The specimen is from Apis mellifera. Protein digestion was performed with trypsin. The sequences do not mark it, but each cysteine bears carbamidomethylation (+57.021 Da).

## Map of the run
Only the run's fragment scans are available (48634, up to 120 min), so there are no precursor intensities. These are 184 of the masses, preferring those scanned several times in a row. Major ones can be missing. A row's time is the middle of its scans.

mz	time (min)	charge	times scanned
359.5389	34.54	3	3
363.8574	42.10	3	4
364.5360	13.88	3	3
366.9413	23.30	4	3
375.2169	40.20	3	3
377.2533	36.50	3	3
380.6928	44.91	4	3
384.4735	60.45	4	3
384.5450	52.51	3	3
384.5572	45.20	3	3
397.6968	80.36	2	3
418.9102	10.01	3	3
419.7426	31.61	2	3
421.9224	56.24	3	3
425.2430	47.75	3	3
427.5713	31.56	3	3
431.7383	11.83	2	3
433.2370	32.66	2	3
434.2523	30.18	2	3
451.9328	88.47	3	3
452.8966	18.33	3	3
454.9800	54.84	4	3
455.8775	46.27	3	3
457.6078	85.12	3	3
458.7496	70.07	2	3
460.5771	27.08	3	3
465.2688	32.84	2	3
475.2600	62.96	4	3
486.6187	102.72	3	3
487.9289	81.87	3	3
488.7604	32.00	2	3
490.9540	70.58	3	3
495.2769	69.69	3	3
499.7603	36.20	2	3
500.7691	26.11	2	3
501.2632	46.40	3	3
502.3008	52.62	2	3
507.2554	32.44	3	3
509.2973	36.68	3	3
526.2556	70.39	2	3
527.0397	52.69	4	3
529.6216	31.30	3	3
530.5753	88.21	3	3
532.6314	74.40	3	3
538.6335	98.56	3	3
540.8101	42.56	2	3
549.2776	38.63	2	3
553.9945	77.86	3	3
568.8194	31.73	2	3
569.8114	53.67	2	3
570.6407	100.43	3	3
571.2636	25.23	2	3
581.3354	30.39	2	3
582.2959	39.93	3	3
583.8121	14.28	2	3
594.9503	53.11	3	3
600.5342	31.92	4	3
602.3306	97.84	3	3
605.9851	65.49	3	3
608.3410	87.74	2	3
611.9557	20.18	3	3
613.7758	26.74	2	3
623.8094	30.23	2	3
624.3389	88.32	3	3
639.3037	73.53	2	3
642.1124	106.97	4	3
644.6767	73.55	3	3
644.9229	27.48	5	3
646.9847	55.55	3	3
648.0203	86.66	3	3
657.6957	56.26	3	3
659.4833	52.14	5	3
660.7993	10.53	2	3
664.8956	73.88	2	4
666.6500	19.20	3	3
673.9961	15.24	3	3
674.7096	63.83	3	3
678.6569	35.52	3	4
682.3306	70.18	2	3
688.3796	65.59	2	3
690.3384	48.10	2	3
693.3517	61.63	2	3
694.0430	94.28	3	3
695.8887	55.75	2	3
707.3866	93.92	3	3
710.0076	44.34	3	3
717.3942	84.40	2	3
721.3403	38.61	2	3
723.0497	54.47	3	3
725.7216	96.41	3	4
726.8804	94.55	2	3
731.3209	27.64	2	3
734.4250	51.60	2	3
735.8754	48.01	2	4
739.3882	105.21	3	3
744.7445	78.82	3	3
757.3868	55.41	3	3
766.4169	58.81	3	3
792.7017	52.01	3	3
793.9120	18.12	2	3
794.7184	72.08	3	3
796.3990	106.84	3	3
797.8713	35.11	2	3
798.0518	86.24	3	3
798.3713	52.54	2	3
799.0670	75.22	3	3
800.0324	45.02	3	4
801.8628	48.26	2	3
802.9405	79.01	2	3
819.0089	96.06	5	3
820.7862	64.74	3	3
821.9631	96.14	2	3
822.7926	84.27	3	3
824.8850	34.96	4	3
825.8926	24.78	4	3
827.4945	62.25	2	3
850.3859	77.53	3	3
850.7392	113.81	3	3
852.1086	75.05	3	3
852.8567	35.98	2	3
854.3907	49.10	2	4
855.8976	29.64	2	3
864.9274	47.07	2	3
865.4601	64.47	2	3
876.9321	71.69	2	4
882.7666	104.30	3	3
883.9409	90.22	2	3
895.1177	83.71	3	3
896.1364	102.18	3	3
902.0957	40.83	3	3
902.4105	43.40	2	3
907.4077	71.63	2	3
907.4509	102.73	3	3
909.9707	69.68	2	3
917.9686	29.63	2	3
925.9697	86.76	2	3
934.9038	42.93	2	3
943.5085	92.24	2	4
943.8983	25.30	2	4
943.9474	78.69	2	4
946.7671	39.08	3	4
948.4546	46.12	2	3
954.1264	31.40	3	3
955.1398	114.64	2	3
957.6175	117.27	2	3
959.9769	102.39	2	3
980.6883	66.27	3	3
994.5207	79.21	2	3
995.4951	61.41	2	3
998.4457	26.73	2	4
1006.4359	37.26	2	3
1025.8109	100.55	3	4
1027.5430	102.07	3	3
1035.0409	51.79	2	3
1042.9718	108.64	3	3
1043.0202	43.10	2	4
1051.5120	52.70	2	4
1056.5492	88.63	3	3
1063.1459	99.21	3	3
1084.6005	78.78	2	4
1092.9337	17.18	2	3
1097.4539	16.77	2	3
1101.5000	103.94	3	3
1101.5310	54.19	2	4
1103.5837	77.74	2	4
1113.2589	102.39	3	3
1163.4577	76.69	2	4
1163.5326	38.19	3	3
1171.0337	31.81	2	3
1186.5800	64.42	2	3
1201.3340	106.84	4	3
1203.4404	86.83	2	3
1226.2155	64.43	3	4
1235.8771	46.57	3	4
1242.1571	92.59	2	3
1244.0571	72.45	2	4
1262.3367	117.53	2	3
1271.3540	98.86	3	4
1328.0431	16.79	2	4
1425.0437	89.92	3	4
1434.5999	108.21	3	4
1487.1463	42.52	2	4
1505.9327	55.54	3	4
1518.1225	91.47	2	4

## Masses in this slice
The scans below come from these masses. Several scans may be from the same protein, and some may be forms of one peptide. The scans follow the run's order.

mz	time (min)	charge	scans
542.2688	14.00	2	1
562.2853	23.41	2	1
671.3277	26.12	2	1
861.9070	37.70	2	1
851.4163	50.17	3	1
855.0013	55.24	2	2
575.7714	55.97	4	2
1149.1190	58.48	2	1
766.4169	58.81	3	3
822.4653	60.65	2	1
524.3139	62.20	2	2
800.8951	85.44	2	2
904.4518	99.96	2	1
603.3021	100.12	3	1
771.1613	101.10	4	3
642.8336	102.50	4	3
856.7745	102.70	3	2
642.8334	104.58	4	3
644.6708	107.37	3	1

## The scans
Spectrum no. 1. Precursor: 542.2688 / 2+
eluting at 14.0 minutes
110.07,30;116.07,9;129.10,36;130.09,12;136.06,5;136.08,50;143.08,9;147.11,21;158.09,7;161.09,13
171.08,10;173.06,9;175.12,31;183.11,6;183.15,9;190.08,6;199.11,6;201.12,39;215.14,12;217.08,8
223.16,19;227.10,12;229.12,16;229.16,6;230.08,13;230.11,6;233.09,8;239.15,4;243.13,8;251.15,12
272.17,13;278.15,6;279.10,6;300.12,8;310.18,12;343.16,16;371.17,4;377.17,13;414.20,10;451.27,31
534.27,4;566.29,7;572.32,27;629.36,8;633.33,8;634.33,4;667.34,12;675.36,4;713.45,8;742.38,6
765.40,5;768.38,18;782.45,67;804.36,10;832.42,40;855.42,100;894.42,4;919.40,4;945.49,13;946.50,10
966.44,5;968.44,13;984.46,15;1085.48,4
Proposed sequence: VESTTDIYR 0.99
From: Protein transport protein Sec31A (LOC409968, A0A7M7GQS4)
Fragment annotation:
Imm-Y: 136.08
y1-NH3: 158.09
y1: 175.12
a2: 201.12
b2: 229.12
y3: 451.27
y4: 566.29
y5: 667.34
y6: 768.38
y7: 855.42
y8: 984.46

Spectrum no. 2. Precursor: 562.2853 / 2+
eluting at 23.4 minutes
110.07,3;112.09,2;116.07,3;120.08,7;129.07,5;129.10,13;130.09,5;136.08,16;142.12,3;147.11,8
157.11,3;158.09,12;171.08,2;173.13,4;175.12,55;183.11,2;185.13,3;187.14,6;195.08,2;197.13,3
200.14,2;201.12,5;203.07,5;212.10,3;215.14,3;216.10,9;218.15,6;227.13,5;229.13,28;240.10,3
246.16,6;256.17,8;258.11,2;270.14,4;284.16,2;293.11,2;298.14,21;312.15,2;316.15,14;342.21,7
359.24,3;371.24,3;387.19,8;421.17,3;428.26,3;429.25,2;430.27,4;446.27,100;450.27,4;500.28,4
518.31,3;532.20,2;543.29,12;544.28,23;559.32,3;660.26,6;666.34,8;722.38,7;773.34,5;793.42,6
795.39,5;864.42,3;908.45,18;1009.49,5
Proposed sequence: TNLETDGFVK 0.90
From: Dihydrolipoyl dehydrogenase (551039, A0A7M7R758)
Fragment annotation:
Imm-F: 120.08
y1-H2O: 129.10
y1-NH3: 130.09
y1: 147.11
b2: 216.10
b3-NH3: 312.15
y4: 450.27
y6: 666.34
y7: 795.39

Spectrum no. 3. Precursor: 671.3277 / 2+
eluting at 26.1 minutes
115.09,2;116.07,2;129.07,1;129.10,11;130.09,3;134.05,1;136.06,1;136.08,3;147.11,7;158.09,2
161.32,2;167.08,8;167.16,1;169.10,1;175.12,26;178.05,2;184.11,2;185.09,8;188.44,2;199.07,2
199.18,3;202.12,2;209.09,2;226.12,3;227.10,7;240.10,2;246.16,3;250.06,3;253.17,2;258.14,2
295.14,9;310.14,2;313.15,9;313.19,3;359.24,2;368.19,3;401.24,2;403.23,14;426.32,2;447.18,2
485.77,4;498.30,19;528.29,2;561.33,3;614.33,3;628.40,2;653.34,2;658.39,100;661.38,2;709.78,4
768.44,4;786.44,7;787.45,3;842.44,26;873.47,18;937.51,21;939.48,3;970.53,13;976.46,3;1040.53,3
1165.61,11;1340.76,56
Proposed sequence: [-17.0265]-QMEPSQPTTIAR 0.99
From: Protein transport protein Sec31A (LOC409968, A0A7M7GQS4)
Fragment annotation:
y1-NH3: 158.09
y1: 175.12
y2: 246.16
int(PSQ-H2O): 295.14
int(PSQ): 313.15
y3: 359.24
y9^2: 485.77
y5: 561.33
y6: 658.39
y7-H2O: 768.44
y7: 786.44
y8: 873.47
y9: 970.53
Apparently also in the isolation window: ILRDPQVDLDR/2 at m/z 670.37, with y3 403.23, b4 498.30, y7 842.44, b8 937.51

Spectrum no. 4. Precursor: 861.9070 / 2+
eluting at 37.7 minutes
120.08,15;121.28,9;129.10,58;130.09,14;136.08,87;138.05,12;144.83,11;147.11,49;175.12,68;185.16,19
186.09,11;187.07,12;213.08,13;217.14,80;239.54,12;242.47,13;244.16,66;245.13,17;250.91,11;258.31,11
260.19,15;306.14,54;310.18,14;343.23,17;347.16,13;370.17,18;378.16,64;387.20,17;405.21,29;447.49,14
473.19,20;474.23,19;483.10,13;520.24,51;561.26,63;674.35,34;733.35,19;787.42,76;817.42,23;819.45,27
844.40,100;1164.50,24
Proposed sequence: MLANDNNYLISSPDR 0.90
From: Protein transport protein Sec31A (LOC409968, A0A7M7GQS4)
Fragment annotation:
Imm-Y: 136.08
y1: 175.12
a2: 217.14
b2: 245.13
y3-NH3: 370.17
y3: 387.20
y4: 474.23
y5: 561.26
y6: 674.35
y7: 787.42

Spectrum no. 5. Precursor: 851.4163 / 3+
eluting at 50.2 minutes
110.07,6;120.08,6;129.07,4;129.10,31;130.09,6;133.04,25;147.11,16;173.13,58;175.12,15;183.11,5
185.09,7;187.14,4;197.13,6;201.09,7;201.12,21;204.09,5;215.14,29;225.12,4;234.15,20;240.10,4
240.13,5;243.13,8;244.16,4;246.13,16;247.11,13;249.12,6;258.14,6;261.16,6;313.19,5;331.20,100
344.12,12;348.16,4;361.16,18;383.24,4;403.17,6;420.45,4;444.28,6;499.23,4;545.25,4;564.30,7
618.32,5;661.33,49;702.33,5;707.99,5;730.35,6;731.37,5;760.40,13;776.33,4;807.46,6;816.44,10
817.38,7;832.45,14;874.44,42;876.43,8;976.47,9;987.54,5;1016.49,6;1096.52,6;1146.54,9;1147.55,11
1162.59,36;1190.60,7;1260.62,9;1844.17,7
Proposed sequence: TVCIEKDETLGGTCLNVGCIPSK selected as M+1 0.99
From: Dihydrolipoyl dehydrogenase (551039, A0A7M7R758)
Fragment annotation:
y1-H2O: 129.10
y1-NH3: 130.09
Imm-C(cam): 133.04
y1: 147.11
a2: 173.13
b2-H2O: 183.11
int(PS): 185.09
int(TL-CO): 187.14
int(TL-H2O): 197.13
b2: 201.12
int(TL): 215.14
int(IE-H2O): 225.12
y2: 234.15
int(EK-H2O): 240.13
int(IE): 243.13
int(EK): 258.14
y3-H2O: 313.19
y3: 331.20
b3: 361.16
int(CIE): 403.17
y4: 444.28
y6: 661.33
b6: 731.37
y7: 760.40
y8: 874.44
y9: 987.54
y10: 1147.55

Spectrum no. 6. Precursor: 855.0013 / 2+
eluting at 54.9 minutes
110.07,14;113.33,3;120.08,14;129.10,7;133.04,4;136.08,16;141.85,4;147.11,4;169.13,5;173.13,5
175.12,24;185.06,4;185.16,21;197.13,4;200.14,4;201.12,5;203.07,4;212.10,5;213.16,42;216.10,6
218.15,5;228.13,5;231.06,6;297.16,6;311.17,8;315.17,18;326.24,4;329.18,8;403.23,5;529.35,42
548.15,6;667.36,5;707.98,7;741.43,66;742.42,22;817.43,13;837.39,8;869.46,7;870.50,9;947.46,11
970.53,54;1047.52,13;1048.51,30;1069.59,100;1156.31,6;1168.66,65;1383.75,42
Proposed sequence: VIISQVVTQPDLIQR 0.99
From: Protein transport protein Sec31A (LOC409968, A0A7M7GQS4)
Fragment annotation:
int(IS-CO): 173.13
y1: 175.12
a2: 185.16
int(QV-CO): 200.14
int(IS): 201.12
b2: 213.16
int(SQ): 216.10
int(QV): 228.13
int(SQV-H2O): 297.16
int(ISQ-H2O): 311.17
int(SQV): 315.17
b3: 326.24
int(ISQ): 329.18
y4: 529.35
y6: 741.43
y8: 970.53
y9: 1069.59
y10: 1168.66
y12: 1383.75

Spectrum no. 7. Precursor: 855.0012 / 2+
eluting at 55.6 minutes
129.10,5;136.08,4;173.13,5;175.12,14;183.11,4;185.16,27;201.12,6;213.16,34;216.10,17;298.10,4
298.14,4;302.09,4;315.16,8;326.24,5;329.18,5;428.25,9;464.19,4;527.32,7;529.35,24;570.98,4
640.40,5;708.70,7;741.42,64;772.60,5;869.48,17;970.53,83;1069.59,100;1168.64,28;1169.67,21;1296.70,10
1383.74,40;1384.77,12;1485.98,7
The same precursor as scan 6. Recurring here: scan 6's b2, b3, y1, y4, y6, y8, y9 and y12.
Proposed sequence: VIISQVVTQPDLIQR 0.99
From: Protein transport protein Sec31A (LOC409968, A0A7M7GQS4)
Fragment annotation:
int(IS-CO): 173.13
y1: 175.12
int(IS-H2O): 183.11
a2: 185.16
int(IS): 201.12
b2: 213.16
int(SQ): 216.10
int(SQV): 315.16
b3: 326.24
int(ISQ): 329.18
int(ISQV): 428.25
y4: 529.35
b6: 640.40
y6: 741.42
y7: 869.48
y8: 970.53
y9: 1069.59
y12: 1383.74

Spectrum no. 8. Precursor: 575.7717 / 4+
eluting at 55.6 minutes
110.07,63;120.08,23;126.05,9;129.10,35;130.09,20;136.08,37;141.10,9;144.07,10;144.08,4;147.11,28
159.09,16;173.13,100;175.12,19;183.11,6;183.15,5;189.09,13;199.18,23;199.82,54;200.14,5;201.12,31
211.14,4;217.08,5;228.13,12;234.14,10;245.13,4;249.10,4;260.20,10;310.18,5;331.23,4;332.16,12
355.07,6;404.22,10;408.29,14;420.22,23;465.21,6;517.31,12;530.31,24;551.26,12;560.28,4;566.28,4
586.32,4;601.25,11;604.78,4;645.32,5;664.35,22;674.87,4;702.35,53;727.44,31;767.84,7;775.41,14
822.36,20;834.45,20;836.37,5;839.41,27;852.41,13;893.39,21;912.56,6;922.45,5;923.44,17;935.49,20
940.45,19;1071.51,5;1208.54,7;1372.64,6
Proposed sequence: SLLNNSHYYHMTHGDLQNR 0.99
From: Dihydrolipoyl dehydrogenase (551039, A0A7M7R758)
Fragment annotation:
Imm-H: 110.07
Imm-Y: 136.08
a2: 173.13
y1: 175.12
b2-H2O: 183.11
int(LN-CO): 200.14
b2: 201.12
int(LN): 228.13
y4: 530.31
int(HYYH): 601.25
y10^2: 604.78
y6: 702.35
y12^2: 767.84
y13^2: 836.37
y7: 839.41
y8-H2O: 922.45
y8-NH3: 923.44
y8: 940.45
y9: 1071.51
y10: 1208.54

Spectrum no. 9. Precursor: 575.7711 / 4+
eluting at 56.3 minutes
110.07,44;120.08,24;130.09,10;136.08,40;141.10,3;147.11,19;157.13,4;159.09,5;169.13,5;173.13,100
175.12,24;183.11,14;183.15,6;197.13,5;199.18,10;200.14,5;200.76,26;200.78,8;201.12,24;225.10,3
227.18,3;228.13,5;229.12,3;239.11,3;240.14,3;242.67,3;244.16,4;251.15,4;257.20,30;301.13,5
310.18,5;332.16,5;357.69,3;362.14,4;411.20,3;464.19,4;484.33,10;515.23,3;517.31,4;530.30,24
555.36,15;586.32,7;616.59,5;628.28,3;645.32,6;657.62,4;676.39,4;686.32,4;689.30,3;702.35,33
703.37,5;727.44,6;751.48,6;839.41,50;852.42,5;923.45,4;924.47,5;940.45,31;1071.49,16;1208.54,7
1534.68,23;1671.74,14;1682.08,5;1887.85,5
The same precursor as scan 8. The peaks in common include that scan's b2, y1, y4, y6, y7, y8, y9 and y10.
Proposed sequence: SLLNNSHYYHMTHGDLQNR 0.99
From: Dihydrolipoyl dehydrogenase (551039, A0A7M7R758)
Fragment annotation:
Imm-H: 110.07
Imm-Y: 136.08
a2: 173.13
y1: 175.12
b2-H2O: 183.11
int(LL-CO): 199.18
int(LN-CO): 200.14
b2: 201.12
int(SH): 225.10
int(LL): 227.18
int(LN): 228.13
int(DL): 229.12
int(TH): 239.11
int(HY): 301.13
y7-H2O^2: 411.20
int(HYY): 464.19
y4: 530.30
y5: 645.32
y11^2: 686.32
y6: 702.35
y7: 839.41
y8-NH3: 923.45
y8: 940.45
y9: 1071.49
y10: 1208.54
y12: 1534.68
y13: 1671.74

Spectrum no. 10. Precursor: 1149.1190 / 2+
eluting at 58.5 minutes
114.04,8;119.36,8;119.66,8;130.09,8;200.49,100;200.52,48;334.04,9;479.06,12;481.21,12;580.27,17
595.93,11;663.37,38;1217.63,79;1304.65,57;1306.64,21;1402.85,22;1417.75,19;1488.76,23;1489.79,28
Proposed sequence: ITGPNQVVALSPDGSVVSTINTK 0.60
From: Dihydrolipoyl dehydrogenase (551039, A0A7M7R758), if the peptide is right
Fragment annotation:
y1-NH3: 130.09
y6: 663.37
y12: 1217.63
y13: 1304.65
y14: 1417.75

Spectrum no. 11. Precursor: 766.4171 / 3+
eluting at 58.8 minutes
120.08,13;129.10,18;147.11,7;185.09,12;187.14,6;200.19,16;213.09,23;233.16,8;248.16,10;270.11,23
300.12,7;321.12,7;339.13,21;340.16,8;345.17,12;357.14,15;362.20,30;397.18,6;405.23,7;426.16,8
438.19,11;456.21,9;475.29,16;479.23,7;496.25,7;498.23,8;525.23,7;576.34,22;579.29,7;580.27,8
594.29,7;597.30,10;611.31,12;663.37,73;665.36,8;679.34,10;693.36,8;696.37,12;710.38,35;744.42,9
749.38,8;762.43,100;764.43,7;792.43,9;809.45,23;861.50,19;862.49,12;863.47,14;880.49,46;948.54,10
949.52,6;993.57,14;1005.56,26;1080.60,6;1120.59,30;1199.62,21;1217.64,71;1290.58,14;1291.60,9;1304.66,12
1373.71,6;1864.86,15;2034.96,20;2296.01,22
Proposed sequence: ITGPNQVVALSPDGSVVSTINTK 0.99
From: Dihydrolipoyl dehydrogenase (551039, A0A7M7R758)
Fragment annotation:
y1-H2O: 129.10
y1: 147.11
int(SP): 185.09
a2: 187.14
int(PD): 213.09
y2: 248.16
int(PDG): 270.11
int(SPD): 300.12
y3-NH3: 345.17
int(SPDG): 357.14
y3: 362.20
int(GPNQ): 397.18
int(PDGSV): 456.21
y4: 475.29
y5: 576.34
b6-NH3: 594.29
b6: 611.31
y6: 663.37
b7-NH3: 693.36
b7: 710.38
y7: 762.43
b8-NH3: 792.43
b8: 809.45
y8: 861.50
b9-NH3: 863.47
b9: 880.49
y9: 948.54
b10: 993.57
y10: 1005.56
b11: 1080.60
y11: 1120.59
y12-H2O: 1199.62
y12: 1217.64
y13: 1304.66

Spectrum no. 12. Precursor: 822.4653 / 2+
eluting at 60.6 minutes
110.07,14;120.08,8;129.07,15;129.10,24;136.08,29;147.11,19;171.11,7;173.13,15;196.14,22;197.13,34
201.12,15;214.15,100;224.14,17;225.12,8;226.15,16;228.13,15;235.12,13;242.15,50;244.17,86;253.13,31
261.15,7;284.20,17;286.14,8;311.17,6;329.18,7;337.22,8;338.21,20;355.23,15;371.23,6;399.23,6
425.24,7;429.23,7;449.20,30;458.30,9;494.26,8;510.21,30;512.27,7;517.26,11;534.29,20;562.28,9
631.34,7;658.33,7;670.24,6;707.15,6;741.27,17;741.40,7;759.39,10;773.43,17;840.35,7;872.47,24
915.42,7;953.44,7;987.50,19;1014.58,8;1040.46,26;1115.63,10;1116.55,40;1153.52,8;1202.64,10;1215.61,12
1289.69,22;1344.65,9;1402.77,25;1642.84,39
Proposed sequence: QILSSTGALSLDTIPK 0.99
From: Dihydrolipoyl dehydrogenase (551039, A0A7M7R758)
Fragment annotation:
y1-H2O: 129.10
y1: 147.11
a2: 214.15
b2-H2O: 224.14
b2-NH3: 225.12
y2-H2O: 226.15
b2: 242.15
y2: 244.17
int(GALS): 329.18
b3-H2O: 337.22
b3-NH3: 338.21
b3: 355.23
b4-NH3: 425.24
y4: 458.30
b5-NH3: 512.27
y7: 773.43
y10: 1014.58
y11: 1115.63
y12: 1202.64
y13: 1289.69
y14: 1402.77

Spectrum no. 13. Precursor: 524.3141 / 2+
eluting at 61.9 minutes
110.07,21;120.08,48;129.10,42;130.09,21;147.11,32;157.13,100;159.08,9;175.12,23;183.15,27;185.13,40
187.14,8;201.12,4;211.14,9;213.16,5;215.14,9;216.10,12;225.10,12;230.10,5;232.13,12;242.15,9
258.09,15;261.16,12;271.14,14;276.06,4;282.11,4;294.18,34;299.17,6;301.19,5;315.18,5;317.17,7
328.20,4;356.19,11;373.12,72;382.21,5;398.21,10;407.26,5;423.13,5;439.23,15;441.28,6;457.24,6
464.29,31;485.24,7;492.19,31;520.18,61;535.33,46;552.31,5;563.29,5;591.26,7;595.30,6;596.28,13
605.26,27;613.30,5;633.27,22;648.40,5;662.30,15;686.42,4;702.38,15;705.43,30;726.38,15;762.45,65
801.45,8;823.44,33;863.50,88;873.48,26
Proposed sequence: ALTGGIAGLFK 0.99
From: Dihydrolipoyl dehydrogenase (551039, A0A7M7R758)
Fragment annotation:
Imm-F: 120.08
y1-H2O: 129.10
y1-NH3: 130.09
y1: 147.11
a2: 157.13
int(TG): 159.08
b2: 185.13
int(LT-CO): 187.14
int(LT): 215.14
int(TGG): 216.10
int(GIA): 242.15
y2: 294.18
int(GGIA): 299.17
b5-H2O: 382.21
y3: 407.26
y4: 464.29
y5: 535.33
y6: 648.40
y7: 705.43
y8: 762.45
y9: 863.50

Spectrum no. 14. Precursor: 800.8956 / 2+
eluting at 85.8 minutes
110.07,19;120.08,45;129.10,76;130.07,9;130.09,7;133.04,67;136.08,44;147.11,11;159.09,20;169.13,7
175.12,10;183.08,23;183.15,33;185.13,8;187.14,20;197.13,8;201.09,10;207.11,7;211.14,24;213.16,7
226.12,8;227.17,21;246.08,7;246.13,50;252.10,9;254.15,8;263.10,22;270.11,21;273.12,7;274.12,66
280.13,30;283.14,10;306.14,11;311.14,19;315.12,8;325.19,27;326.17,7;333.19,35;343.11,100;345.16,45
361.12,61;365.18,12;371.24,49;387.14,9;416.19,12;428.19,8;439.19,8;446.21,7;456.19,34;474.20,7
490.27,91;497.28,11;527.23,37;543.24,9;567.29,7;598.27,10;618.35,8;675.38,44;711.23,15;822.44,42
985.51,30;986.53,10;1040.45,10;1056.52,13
Proposed sequence: EACLAAYFGKPINF 0.99
From: Dihydrolipoyl dehydrogenase (551039, A0A7M7R758)
Fragment annotation:
Imm-F: 120.08
Imm-C(cam): 133.04
Imm-Y: 136.08
b2-H2O: 183.08
int(PI-CO): 183.15
int(LA): 185.13
b2: 201.09
int(PI): 211.14
y2-NH3: 263.10
y2: 280.13
int(YF-CO): 283.14
int(AAY): 306.14
int(YF): 311.14
int(PIN): 325.19
int(FGK): 333.19
b3-H2O: 343.11
int(ACL): 345.16
b3: 361.12
int(ACLA): 416.19
a4: 446.21
b4-H2O: 456.19
b4: 474.20
y4: 490.27
b5-H2O: 527.23
b6-H2O: 598.27
y5: 618.35
y6: 675.38
y7: 822.44
y8: 985.51

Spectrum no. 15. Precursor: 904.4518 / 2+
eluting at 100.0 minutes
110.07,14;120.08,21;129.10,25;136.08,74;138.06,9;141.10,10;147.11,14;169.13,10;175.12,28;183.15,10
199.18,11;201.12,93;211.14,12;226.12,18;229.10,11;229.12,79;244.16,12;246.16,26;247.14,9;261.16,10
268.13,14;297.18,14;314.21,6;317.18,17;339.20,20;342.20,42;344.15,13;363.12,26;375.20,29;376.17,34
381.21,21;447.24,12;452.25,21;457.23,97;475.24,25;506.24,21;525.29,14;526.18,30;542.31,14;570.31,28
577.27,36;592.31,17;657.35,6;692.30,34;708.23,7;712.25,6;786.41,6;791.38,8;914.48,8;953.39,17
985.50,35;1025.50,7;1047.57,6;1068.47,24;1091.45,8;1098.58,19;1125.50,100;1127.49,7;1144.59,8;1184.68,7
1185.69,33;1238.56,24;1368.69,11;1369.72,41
Proposed sequence: DILDLLGYNVDAMNNK 0.99
From: Protein transport protein Sec31A (LOC409968, A0A7M7GQS4)
Fragment annotation:
y1-H2O: 129.10
Imm-Y: 136.08
y1: 147.11
a2: 201.12
b2: 229.12
y2: 261.16
a3: 314.21
b3: 342.20
y3: 375.20
b4: 457.23
y4: 506.24
a5: 542.31
b5: 570.31
y5: 577.27
y6: 692.30
y7: 791.38
y9: 1068.47
b10-H2O: 1098.58
y10: 1125.50
y11: 1238.56

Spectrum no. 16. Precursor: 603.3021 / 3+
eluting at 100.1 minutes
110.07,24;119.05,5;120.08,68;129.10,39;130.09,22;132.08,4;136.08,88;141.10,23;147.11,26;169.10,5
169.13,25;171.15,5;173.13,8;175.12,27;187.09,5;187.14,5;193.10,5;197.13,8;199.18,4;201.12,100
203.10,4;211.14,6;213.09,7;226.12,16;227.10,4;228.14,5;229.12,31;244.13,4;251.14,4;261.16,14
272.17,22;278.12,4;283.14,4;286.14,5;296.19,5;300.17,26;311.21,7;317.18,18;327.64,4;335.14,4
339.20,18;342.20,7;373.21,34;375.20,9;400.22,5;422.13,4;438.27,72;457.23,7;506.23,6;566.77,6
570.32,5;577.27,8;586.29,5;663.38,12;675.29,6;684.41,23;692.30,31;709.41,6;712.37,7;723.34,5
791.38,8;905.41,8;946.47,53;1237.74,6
The same neutral mass as scan 15, at another charge and at about the same time. The peaks in common include scan 15's b5, y1, y2, y3, y4, y5, y6 and y7.
Proposed sequence: DILDLLGYNVDAMNNK 0.99
From: Protein transport protein Sec31A (LOC409968, A0A7M7GQS4)
Fragment annotation:
y1-H2O: 129.10
y1-NH3: 130.09
Imm-Y: 136.08
y1: 147.11
a2: 201.12
b2: 229.12
y2-NH3: 244.13
y2: 261.16
int(VDA): 286.14
int(GYN): 335.14
b3: 342.20
y3: 375.20
b4: 457.23
y4: 506.23
b5: 570.32
y5: 577.27
y6: 692.30
y7: 791.38
y8: 905.41

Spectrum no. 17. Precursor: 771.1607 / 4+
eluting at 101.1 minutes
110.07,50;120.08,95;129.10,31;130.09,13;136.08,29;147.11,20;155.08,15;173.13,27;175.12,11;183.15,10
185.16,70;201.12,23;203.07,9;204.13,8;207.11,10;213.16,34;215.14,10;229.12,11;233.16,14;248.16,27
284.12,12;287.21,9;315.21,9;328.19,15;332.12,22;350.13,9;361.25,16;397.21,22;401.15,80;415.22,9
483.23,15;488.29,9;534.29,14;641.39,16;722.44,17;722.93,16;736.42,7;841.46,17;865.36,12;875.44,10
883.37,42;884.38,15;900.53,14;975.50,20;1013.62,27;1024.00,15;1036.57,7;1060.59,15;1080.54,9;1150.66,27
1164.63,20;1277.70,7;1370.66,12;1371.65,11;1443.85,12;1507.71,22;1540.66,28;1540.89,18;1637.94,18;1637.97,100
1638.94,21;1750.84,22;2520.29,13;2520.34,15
Proposed sequence: IVDSFPGMDPFTHPPPPVHIEPTVILTK 0.90
From: Protein transport protein Sec31A (LOC409968, A0A7M7GQS4)
Fragment annotation:
Imm-H: 110.07
Imm-F: 120.08
y1-H2O: 129.10
y1-NH3: 130.09
y1: 147.11
int(PG): 155.08
int(TV-CO): 173.13
a2: 185.16
int(TV): 201.12
int(DS): 203.07
b2: 213.16
int(LT): 215.14
y2: 248.16
b3: 328.19
int(DSF-H2O): 332.12
int(DSF): 350.13
y3: 361.25
b4-H2O: 397.21
int(PGMD): 401.15
b4: 415.22
int(PFTH): 483.23
int(PPPPV): 488.29
y13^2: 722.44
y8: 900.53
y9: 1013.62
y19^2: 1060.59
y13: 1443.85
y14: 1540.89
y15: 1637.97
y23: 2520.34

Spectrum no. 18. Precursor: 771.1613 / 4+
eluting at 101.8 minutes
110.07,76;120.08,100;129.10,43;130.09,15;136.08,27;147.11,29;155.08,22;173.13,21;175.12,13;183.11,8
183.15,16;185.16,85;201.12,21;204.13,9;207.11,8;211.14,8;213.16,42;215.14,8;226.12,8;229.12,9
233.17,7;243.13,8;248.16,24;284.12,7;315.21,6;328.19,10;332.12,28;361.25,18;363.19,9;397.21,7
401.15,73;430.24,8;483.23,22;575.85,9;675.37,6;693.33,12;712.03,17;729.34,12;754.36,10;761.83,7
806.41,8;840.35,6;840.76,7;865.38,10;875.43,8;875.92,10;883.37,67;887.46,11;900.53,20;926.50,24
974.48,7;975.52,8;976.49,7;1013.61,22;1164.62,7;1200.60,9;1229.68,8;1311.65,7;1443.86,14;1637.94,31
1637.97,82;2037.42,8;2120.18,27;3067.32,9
The same precursor as scan 17. Recurring here: scan 17's b3, y1, y2, y3, y8, y9, y13 and y15.
Proposed sequence: IVDSFPGMDPFTHPPPPVHIEPTVILTK 0.90
From: Protein transport protein Sec31A (LOC409968, A0A7M7GQS4)
Fragment annotation:
Imm-H: 110.07
Imm-F: 120.08
y1-H2O: 129.10
y1-NH3: 130.09
y1: 147.11
int(PG): 155.08
int(TV-CO): 173.13
int(TV-H2O): 183.11
a2: 185.16
int(TV): 201.12
b2: 213.16
int(LT): 215.14
int(IE): 243.13
y2: 248.16
b3: 328.19
y3: 361.25
b4-H2O: 397.21
int(PGMD): 401.15
int(PFTH): 483.23
y10^2: 575.85
y8: 900.53
y9: 1013.61
y13: 1443.86
y15: 1637.97
y19: 2120.18

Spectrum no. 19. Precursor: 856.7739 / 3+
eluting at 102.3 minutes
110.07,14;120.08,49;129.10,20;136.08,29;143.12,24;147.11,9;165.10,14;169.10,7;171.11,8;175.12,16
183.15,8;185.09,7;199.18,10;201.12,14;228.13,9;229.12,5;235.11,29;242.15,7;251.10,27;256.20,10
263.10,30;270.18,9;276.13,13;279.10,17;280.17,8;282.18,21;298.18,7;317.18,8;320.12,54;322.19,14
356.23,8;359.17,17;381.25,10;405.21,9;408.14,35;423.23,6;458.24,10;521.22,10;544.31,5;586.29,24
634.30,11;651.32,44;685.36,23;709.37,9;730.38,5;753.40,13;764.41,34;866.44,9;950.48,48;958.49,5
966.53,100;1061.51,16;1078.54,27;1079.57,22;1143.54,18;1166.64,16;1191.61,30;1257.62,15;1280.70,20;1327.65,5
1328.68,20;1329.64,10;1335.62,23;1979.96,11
Proposed sequence: FQTVIPSIYAIGDCIHGPMLAHK 0.60
From: Dihydrolipoyl dehydrogenase (551039, A0A7M7R758), if the peptide is right
Fragment annotation:
Imm-H: 110.07
Imm-F: 120.08
y1-H2O: 129.10
Imm-Y: 136.08
y1: 147.11
b2: 276.13
b3-H2O: 359.17
b4-H2O: 458.24
y7: 753.40
y12: 1335.62
y18: 1979.96

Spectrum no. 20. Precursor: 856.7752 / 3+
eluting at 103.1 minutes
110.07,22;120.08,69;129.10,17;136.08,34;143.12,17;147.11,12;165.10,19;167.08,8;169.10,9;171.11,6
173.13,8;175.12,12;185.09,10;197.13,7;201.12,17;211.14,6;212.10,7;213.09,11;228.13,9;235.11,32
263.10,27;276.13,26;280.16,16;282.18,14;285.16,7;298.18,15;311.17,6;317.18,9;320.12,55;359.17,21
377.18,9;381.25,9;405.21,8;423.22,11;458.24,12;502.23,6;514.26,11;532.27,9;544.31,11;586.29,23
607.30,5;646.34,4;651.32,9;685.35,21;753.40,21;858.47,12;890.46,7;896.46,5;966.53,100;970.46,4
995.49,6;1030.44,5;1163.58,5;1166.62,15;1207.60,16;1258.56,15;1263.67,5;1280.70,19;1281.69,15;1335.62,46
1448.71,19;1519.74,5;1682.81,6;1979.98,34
Proposed sequence: FQTVIPSIYAIGDCIHGPMLAHK 0.99
From: Dihydrolipoyl dehydrogenase (551039, A0A7M7R758)
Fragment annotation:
Imm-H: 110.07
Imm-F: 120.08
y1-H2O: 129.10
Imm-Y: 136.08
y1: 147.11
b2: 276.13
int(IPS-H2O): 280.16
int(IPS): 298.18
b3-H2O: 359.17
b3: 377.18
int(YAIG): 405.21
b4-H2O: 458.24
int(PSIYA): 532.27
y7: 753.40
y8: 890.46
y10: 1163.58
y12: 1335.62
y13: 1448.71
y14: 1519.74
y15: 1682.81
y18: 1979.98

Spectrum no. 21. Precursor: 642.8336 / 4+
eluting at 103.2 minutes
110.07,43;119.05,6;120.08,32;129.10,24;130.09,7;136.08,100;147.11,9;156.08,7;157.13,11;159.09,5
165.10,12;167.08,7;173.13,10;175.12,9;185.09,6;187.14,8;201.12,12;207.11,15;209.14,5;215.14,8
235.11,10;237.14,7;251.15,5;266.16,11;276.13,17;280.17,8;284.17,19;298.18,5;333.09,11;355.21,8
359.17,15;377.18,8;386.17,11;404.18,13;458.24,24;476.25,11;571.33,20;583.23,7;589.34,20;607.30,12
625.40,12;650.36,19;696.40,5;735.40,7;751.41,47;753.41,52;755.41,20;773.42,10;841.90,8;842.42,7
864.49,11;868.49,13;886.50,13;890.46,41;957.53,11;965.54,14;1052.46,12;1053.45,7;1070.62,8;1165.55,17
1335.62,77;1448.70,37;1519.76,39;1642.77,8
The same neutral mass as scan 20, at another charge and at about the same time. Recurring here: scan 20's b2, b3, y1, y7, y8, y12, y13 and y14.
Proposed sequence: FQTVIPSIYAIGDCIHGPMLAHK 0.99
From: Dihydrolipoyl dehydrogenase (551039, A0A7M7R758)
Fragment annotation:
Imm-H: 110.07
Imm-F: 120.08
y1-H2O: 129.10
y1-NH3: 130.09
Imm-Y: 136.08
y1: 147.11
int(PS-H2O): 167.08
int(TV-CO): 173.13
int(PS): 185.09
int(TV): 201.12
int(YA-CO): 207.11
int(YA): 235.11
int(IH): 251.15
y2-H2O: 266.16
b2: 276.13
int(IPS-H2O): 280.17
y2: 284.17
int(IPS): 298.18
int(GDC): 333.09
y3: 355.21
b3-H2O: 359.17
b3: 377.18
b4-H2O: 458.24
b4: 476.25
b5-H2O: 571.33
b5: 589.34
y6: 696.40
y7: 753.41
b7-H2O: 755.41
b7: 773.42
y15^2: 841.90
b8-H2O: 868.49
b8: 886.50
y8: 890.46
y12: 1335.62
y13: 1448.70
y14: 1519.76

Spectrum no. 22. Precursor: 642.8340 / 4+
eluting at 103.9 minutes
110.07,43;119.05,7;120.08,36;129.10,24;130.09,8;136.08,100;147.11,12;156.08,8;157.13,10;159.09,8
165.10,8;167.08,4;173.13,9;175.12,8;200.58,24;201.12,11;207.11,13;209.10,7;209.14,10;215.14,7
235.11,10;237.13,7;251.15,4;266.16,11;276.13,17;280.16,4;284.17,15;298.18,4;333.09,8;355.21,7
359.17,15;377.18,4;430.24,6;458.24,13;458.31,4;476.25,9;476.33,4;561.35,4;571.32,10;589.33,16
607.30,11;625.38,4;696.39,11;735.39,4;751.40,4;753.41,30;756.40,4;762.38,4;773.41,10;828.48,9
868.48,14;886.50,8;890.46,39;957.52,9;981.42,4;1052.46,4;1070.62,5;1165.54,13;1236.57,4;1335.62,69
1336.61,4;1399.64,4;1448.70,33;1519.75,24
Same precursor as scan 21. The peaks in common include scan 21's y2, y3, y6, y7, y8, y12, y13 and y14.
Proposed sequence: FQTVIPSIYAIGDCIHGPMLAHK 0.99
From: Dihydrolipoyl dehydrogenase (551039, A0A7M7R758)
Fragment annotation:
Imm-H: 110.07
Imm-F: 120.08
y1-H2O: 129.10
y1-NH3: 130.09
Imm-Y: 136.08
y1: 147.11
int(TV-CO): 173.13
int(TV): 201.12
int(YA-CO): 207.11
int(AH): 209.10
int(YA): 235.11
int(IH): 251.15
y2-H2O: 266.16
b2: 276.13
int(IPS-H2O): 280.16
y2: 284.17
int(IPS): 298.18
int(GDC): 333.09
y3: 355.21
b3-H2O: 359.17
b3: 377.18
b4-H2O: 458.24
b4: 476.25
b5-H2O: 571.32
b5: 589.33
y6: 696.39
y7: 753.41
b7-NH3: 756.40
b7: 773.41
b8-H2O: 868.48
b8: 886.50
y8: 890.46
y12: 1335.62
y13: 1448.70
y14: 1519.75

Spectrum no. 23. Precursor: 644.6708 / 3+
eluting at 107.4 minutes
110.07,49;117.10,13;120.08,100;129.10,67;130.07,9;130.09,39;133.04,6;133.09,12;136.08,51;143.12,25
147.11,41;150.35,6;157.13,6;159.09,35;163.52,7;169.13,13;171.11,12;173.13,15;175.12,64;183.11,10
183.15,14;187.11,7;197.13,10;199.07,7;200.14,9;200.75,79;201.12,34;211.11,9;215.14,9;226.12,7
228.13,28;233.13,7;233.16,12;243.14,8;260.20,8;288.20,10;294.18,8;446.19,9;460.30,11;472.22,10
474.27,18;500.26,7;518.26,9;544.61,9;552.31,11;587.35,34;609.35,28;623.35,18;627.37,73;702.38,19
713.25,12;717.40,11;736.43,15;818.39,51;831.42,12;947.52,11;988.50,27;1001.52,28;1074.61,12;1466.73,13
Proposed sequence: RPYTWNLGLEDIGIER 0.99
From: Dihydrolipoyl dehydrogenase (551039, A0A7M7R758)
Fragment annotation:
Imm-Y: 136.08
Imm-W: 159.09
y1: 175.12
y5^2: 294.18
y4: 474.27
b4-H2O: 500.26
y5: 587.35
y6: 702.38
b6: 818.39
y7: 831.42
b8: 988.50
y9: 1001.52

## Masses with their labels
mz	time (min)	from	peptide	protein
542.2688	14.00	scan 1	VESTTDIYR	Protein transport protein Sec31A (A0A7M7GQS4)
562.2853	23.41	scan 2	TNLETDGFVK	Dihydrolipoyl dehydrogenase (A0A7M7R758)
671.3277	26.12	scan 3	[-17.0265]-QMEPSQPTTIAR	Protein transport protein Sec31A (A0A7M7GQS4)
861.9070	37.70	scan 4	MLANDNNYLISSPDR	Protein transport protein Sec31A (A0A7M7GQS4)
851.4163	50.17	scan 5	TVCIEKDETLGGTCLNVGCIPSK selected as M+1	Dihydrolipoyl dehydrogenase (A0A7M7R758)
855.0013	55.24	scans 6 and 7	VIISQVVTQPDLIQR	Protein transport protein Sec31A (A0A7M7GQS4)
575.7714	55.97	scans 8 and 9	SLLNNSHYYHMTHGDLQNR	Dihydrolipoyl dehydrogenase (A0A7M7R758)
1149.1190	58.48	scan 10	ITGPNQVVALSPDGSVVSTINTK (uncertain)	Dihydrolipoyl dehydrogenase (A0A7M7R758), if the peptide is right
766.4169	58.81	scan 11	ITGPNQVVALSPDGSVVSTINTK	Dihydrolipoyl dehydrogenase (A0A7M7R758)
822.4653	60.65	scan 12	QILSSTGALSLDTIPK	Dihydrolipoyl dehydrogenase (A0A7M7R758)
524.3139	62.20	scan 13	ALTGGIAGLFK	Dihydrolipoyl dehydrogenase (A0A7M7R758)
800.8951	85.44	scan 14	EACLAAYFGKPINF	Dihydrolipoyl dehydrogenase (A0A7M7R758)
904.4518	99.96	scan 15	DILDLLGYNVDAMNNK	Protein transport protein Sec31A (A0A7M7GQS4)
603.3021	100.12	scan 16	DILDLLGYNVDAMNNK	Protein transport protein Sec31A (A0A7M7GQS4)
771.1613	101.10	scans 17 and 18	IVDSFPGMDPFTHPPPPVHIEPTVILTK	Protein transport protein Sec31A (A0A7M7GQS4)
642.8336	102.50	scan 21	FQTVIPSIYAIGDCIHGPMLAHK	Dihydrolipoyl dehydrogenase (A0A7M7R758)
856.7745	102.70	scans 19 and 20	FQTVIPSIYAIGDCIHGPMLAHK	Dihydrolipoyl dehydrogenase (A0A7M7R758)
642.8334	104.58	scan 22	FQTVIPSIYAIGDCIHGPMLAHK	Dihydrolipoyl dehydrogenase (A0A7M7R758)
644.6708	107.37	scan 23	RPYTWNLGLEDIGIER	Dihydrolipoyl dehydrogenase (A0A7M7R758)

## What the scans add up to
- Scans 1, 3, 4, 6, 7, 15, 16, 17 and 18: 6 peptides of Protein transport protein Sec31A (LOC409968, A0A7M7GQS4). These scans cover residues 102-116, 347-374, 413-427, 448-456, 474-489 and 1114-1125 of its 1247 residues.
- Scans 2, 5, 8, 9, 11, 12, 13, 14, 20, 21, 22 and 23: 9 peptides of Dihydrolipoyl dehydrogenase (551039, A0A7M7R758). These scans cover residues 65-106, 130-140, 153-175, 197-212, 314-329, 341-363, 429-438 and 494-507 of its 507 residues. Scans 10 and 19 may belong here too.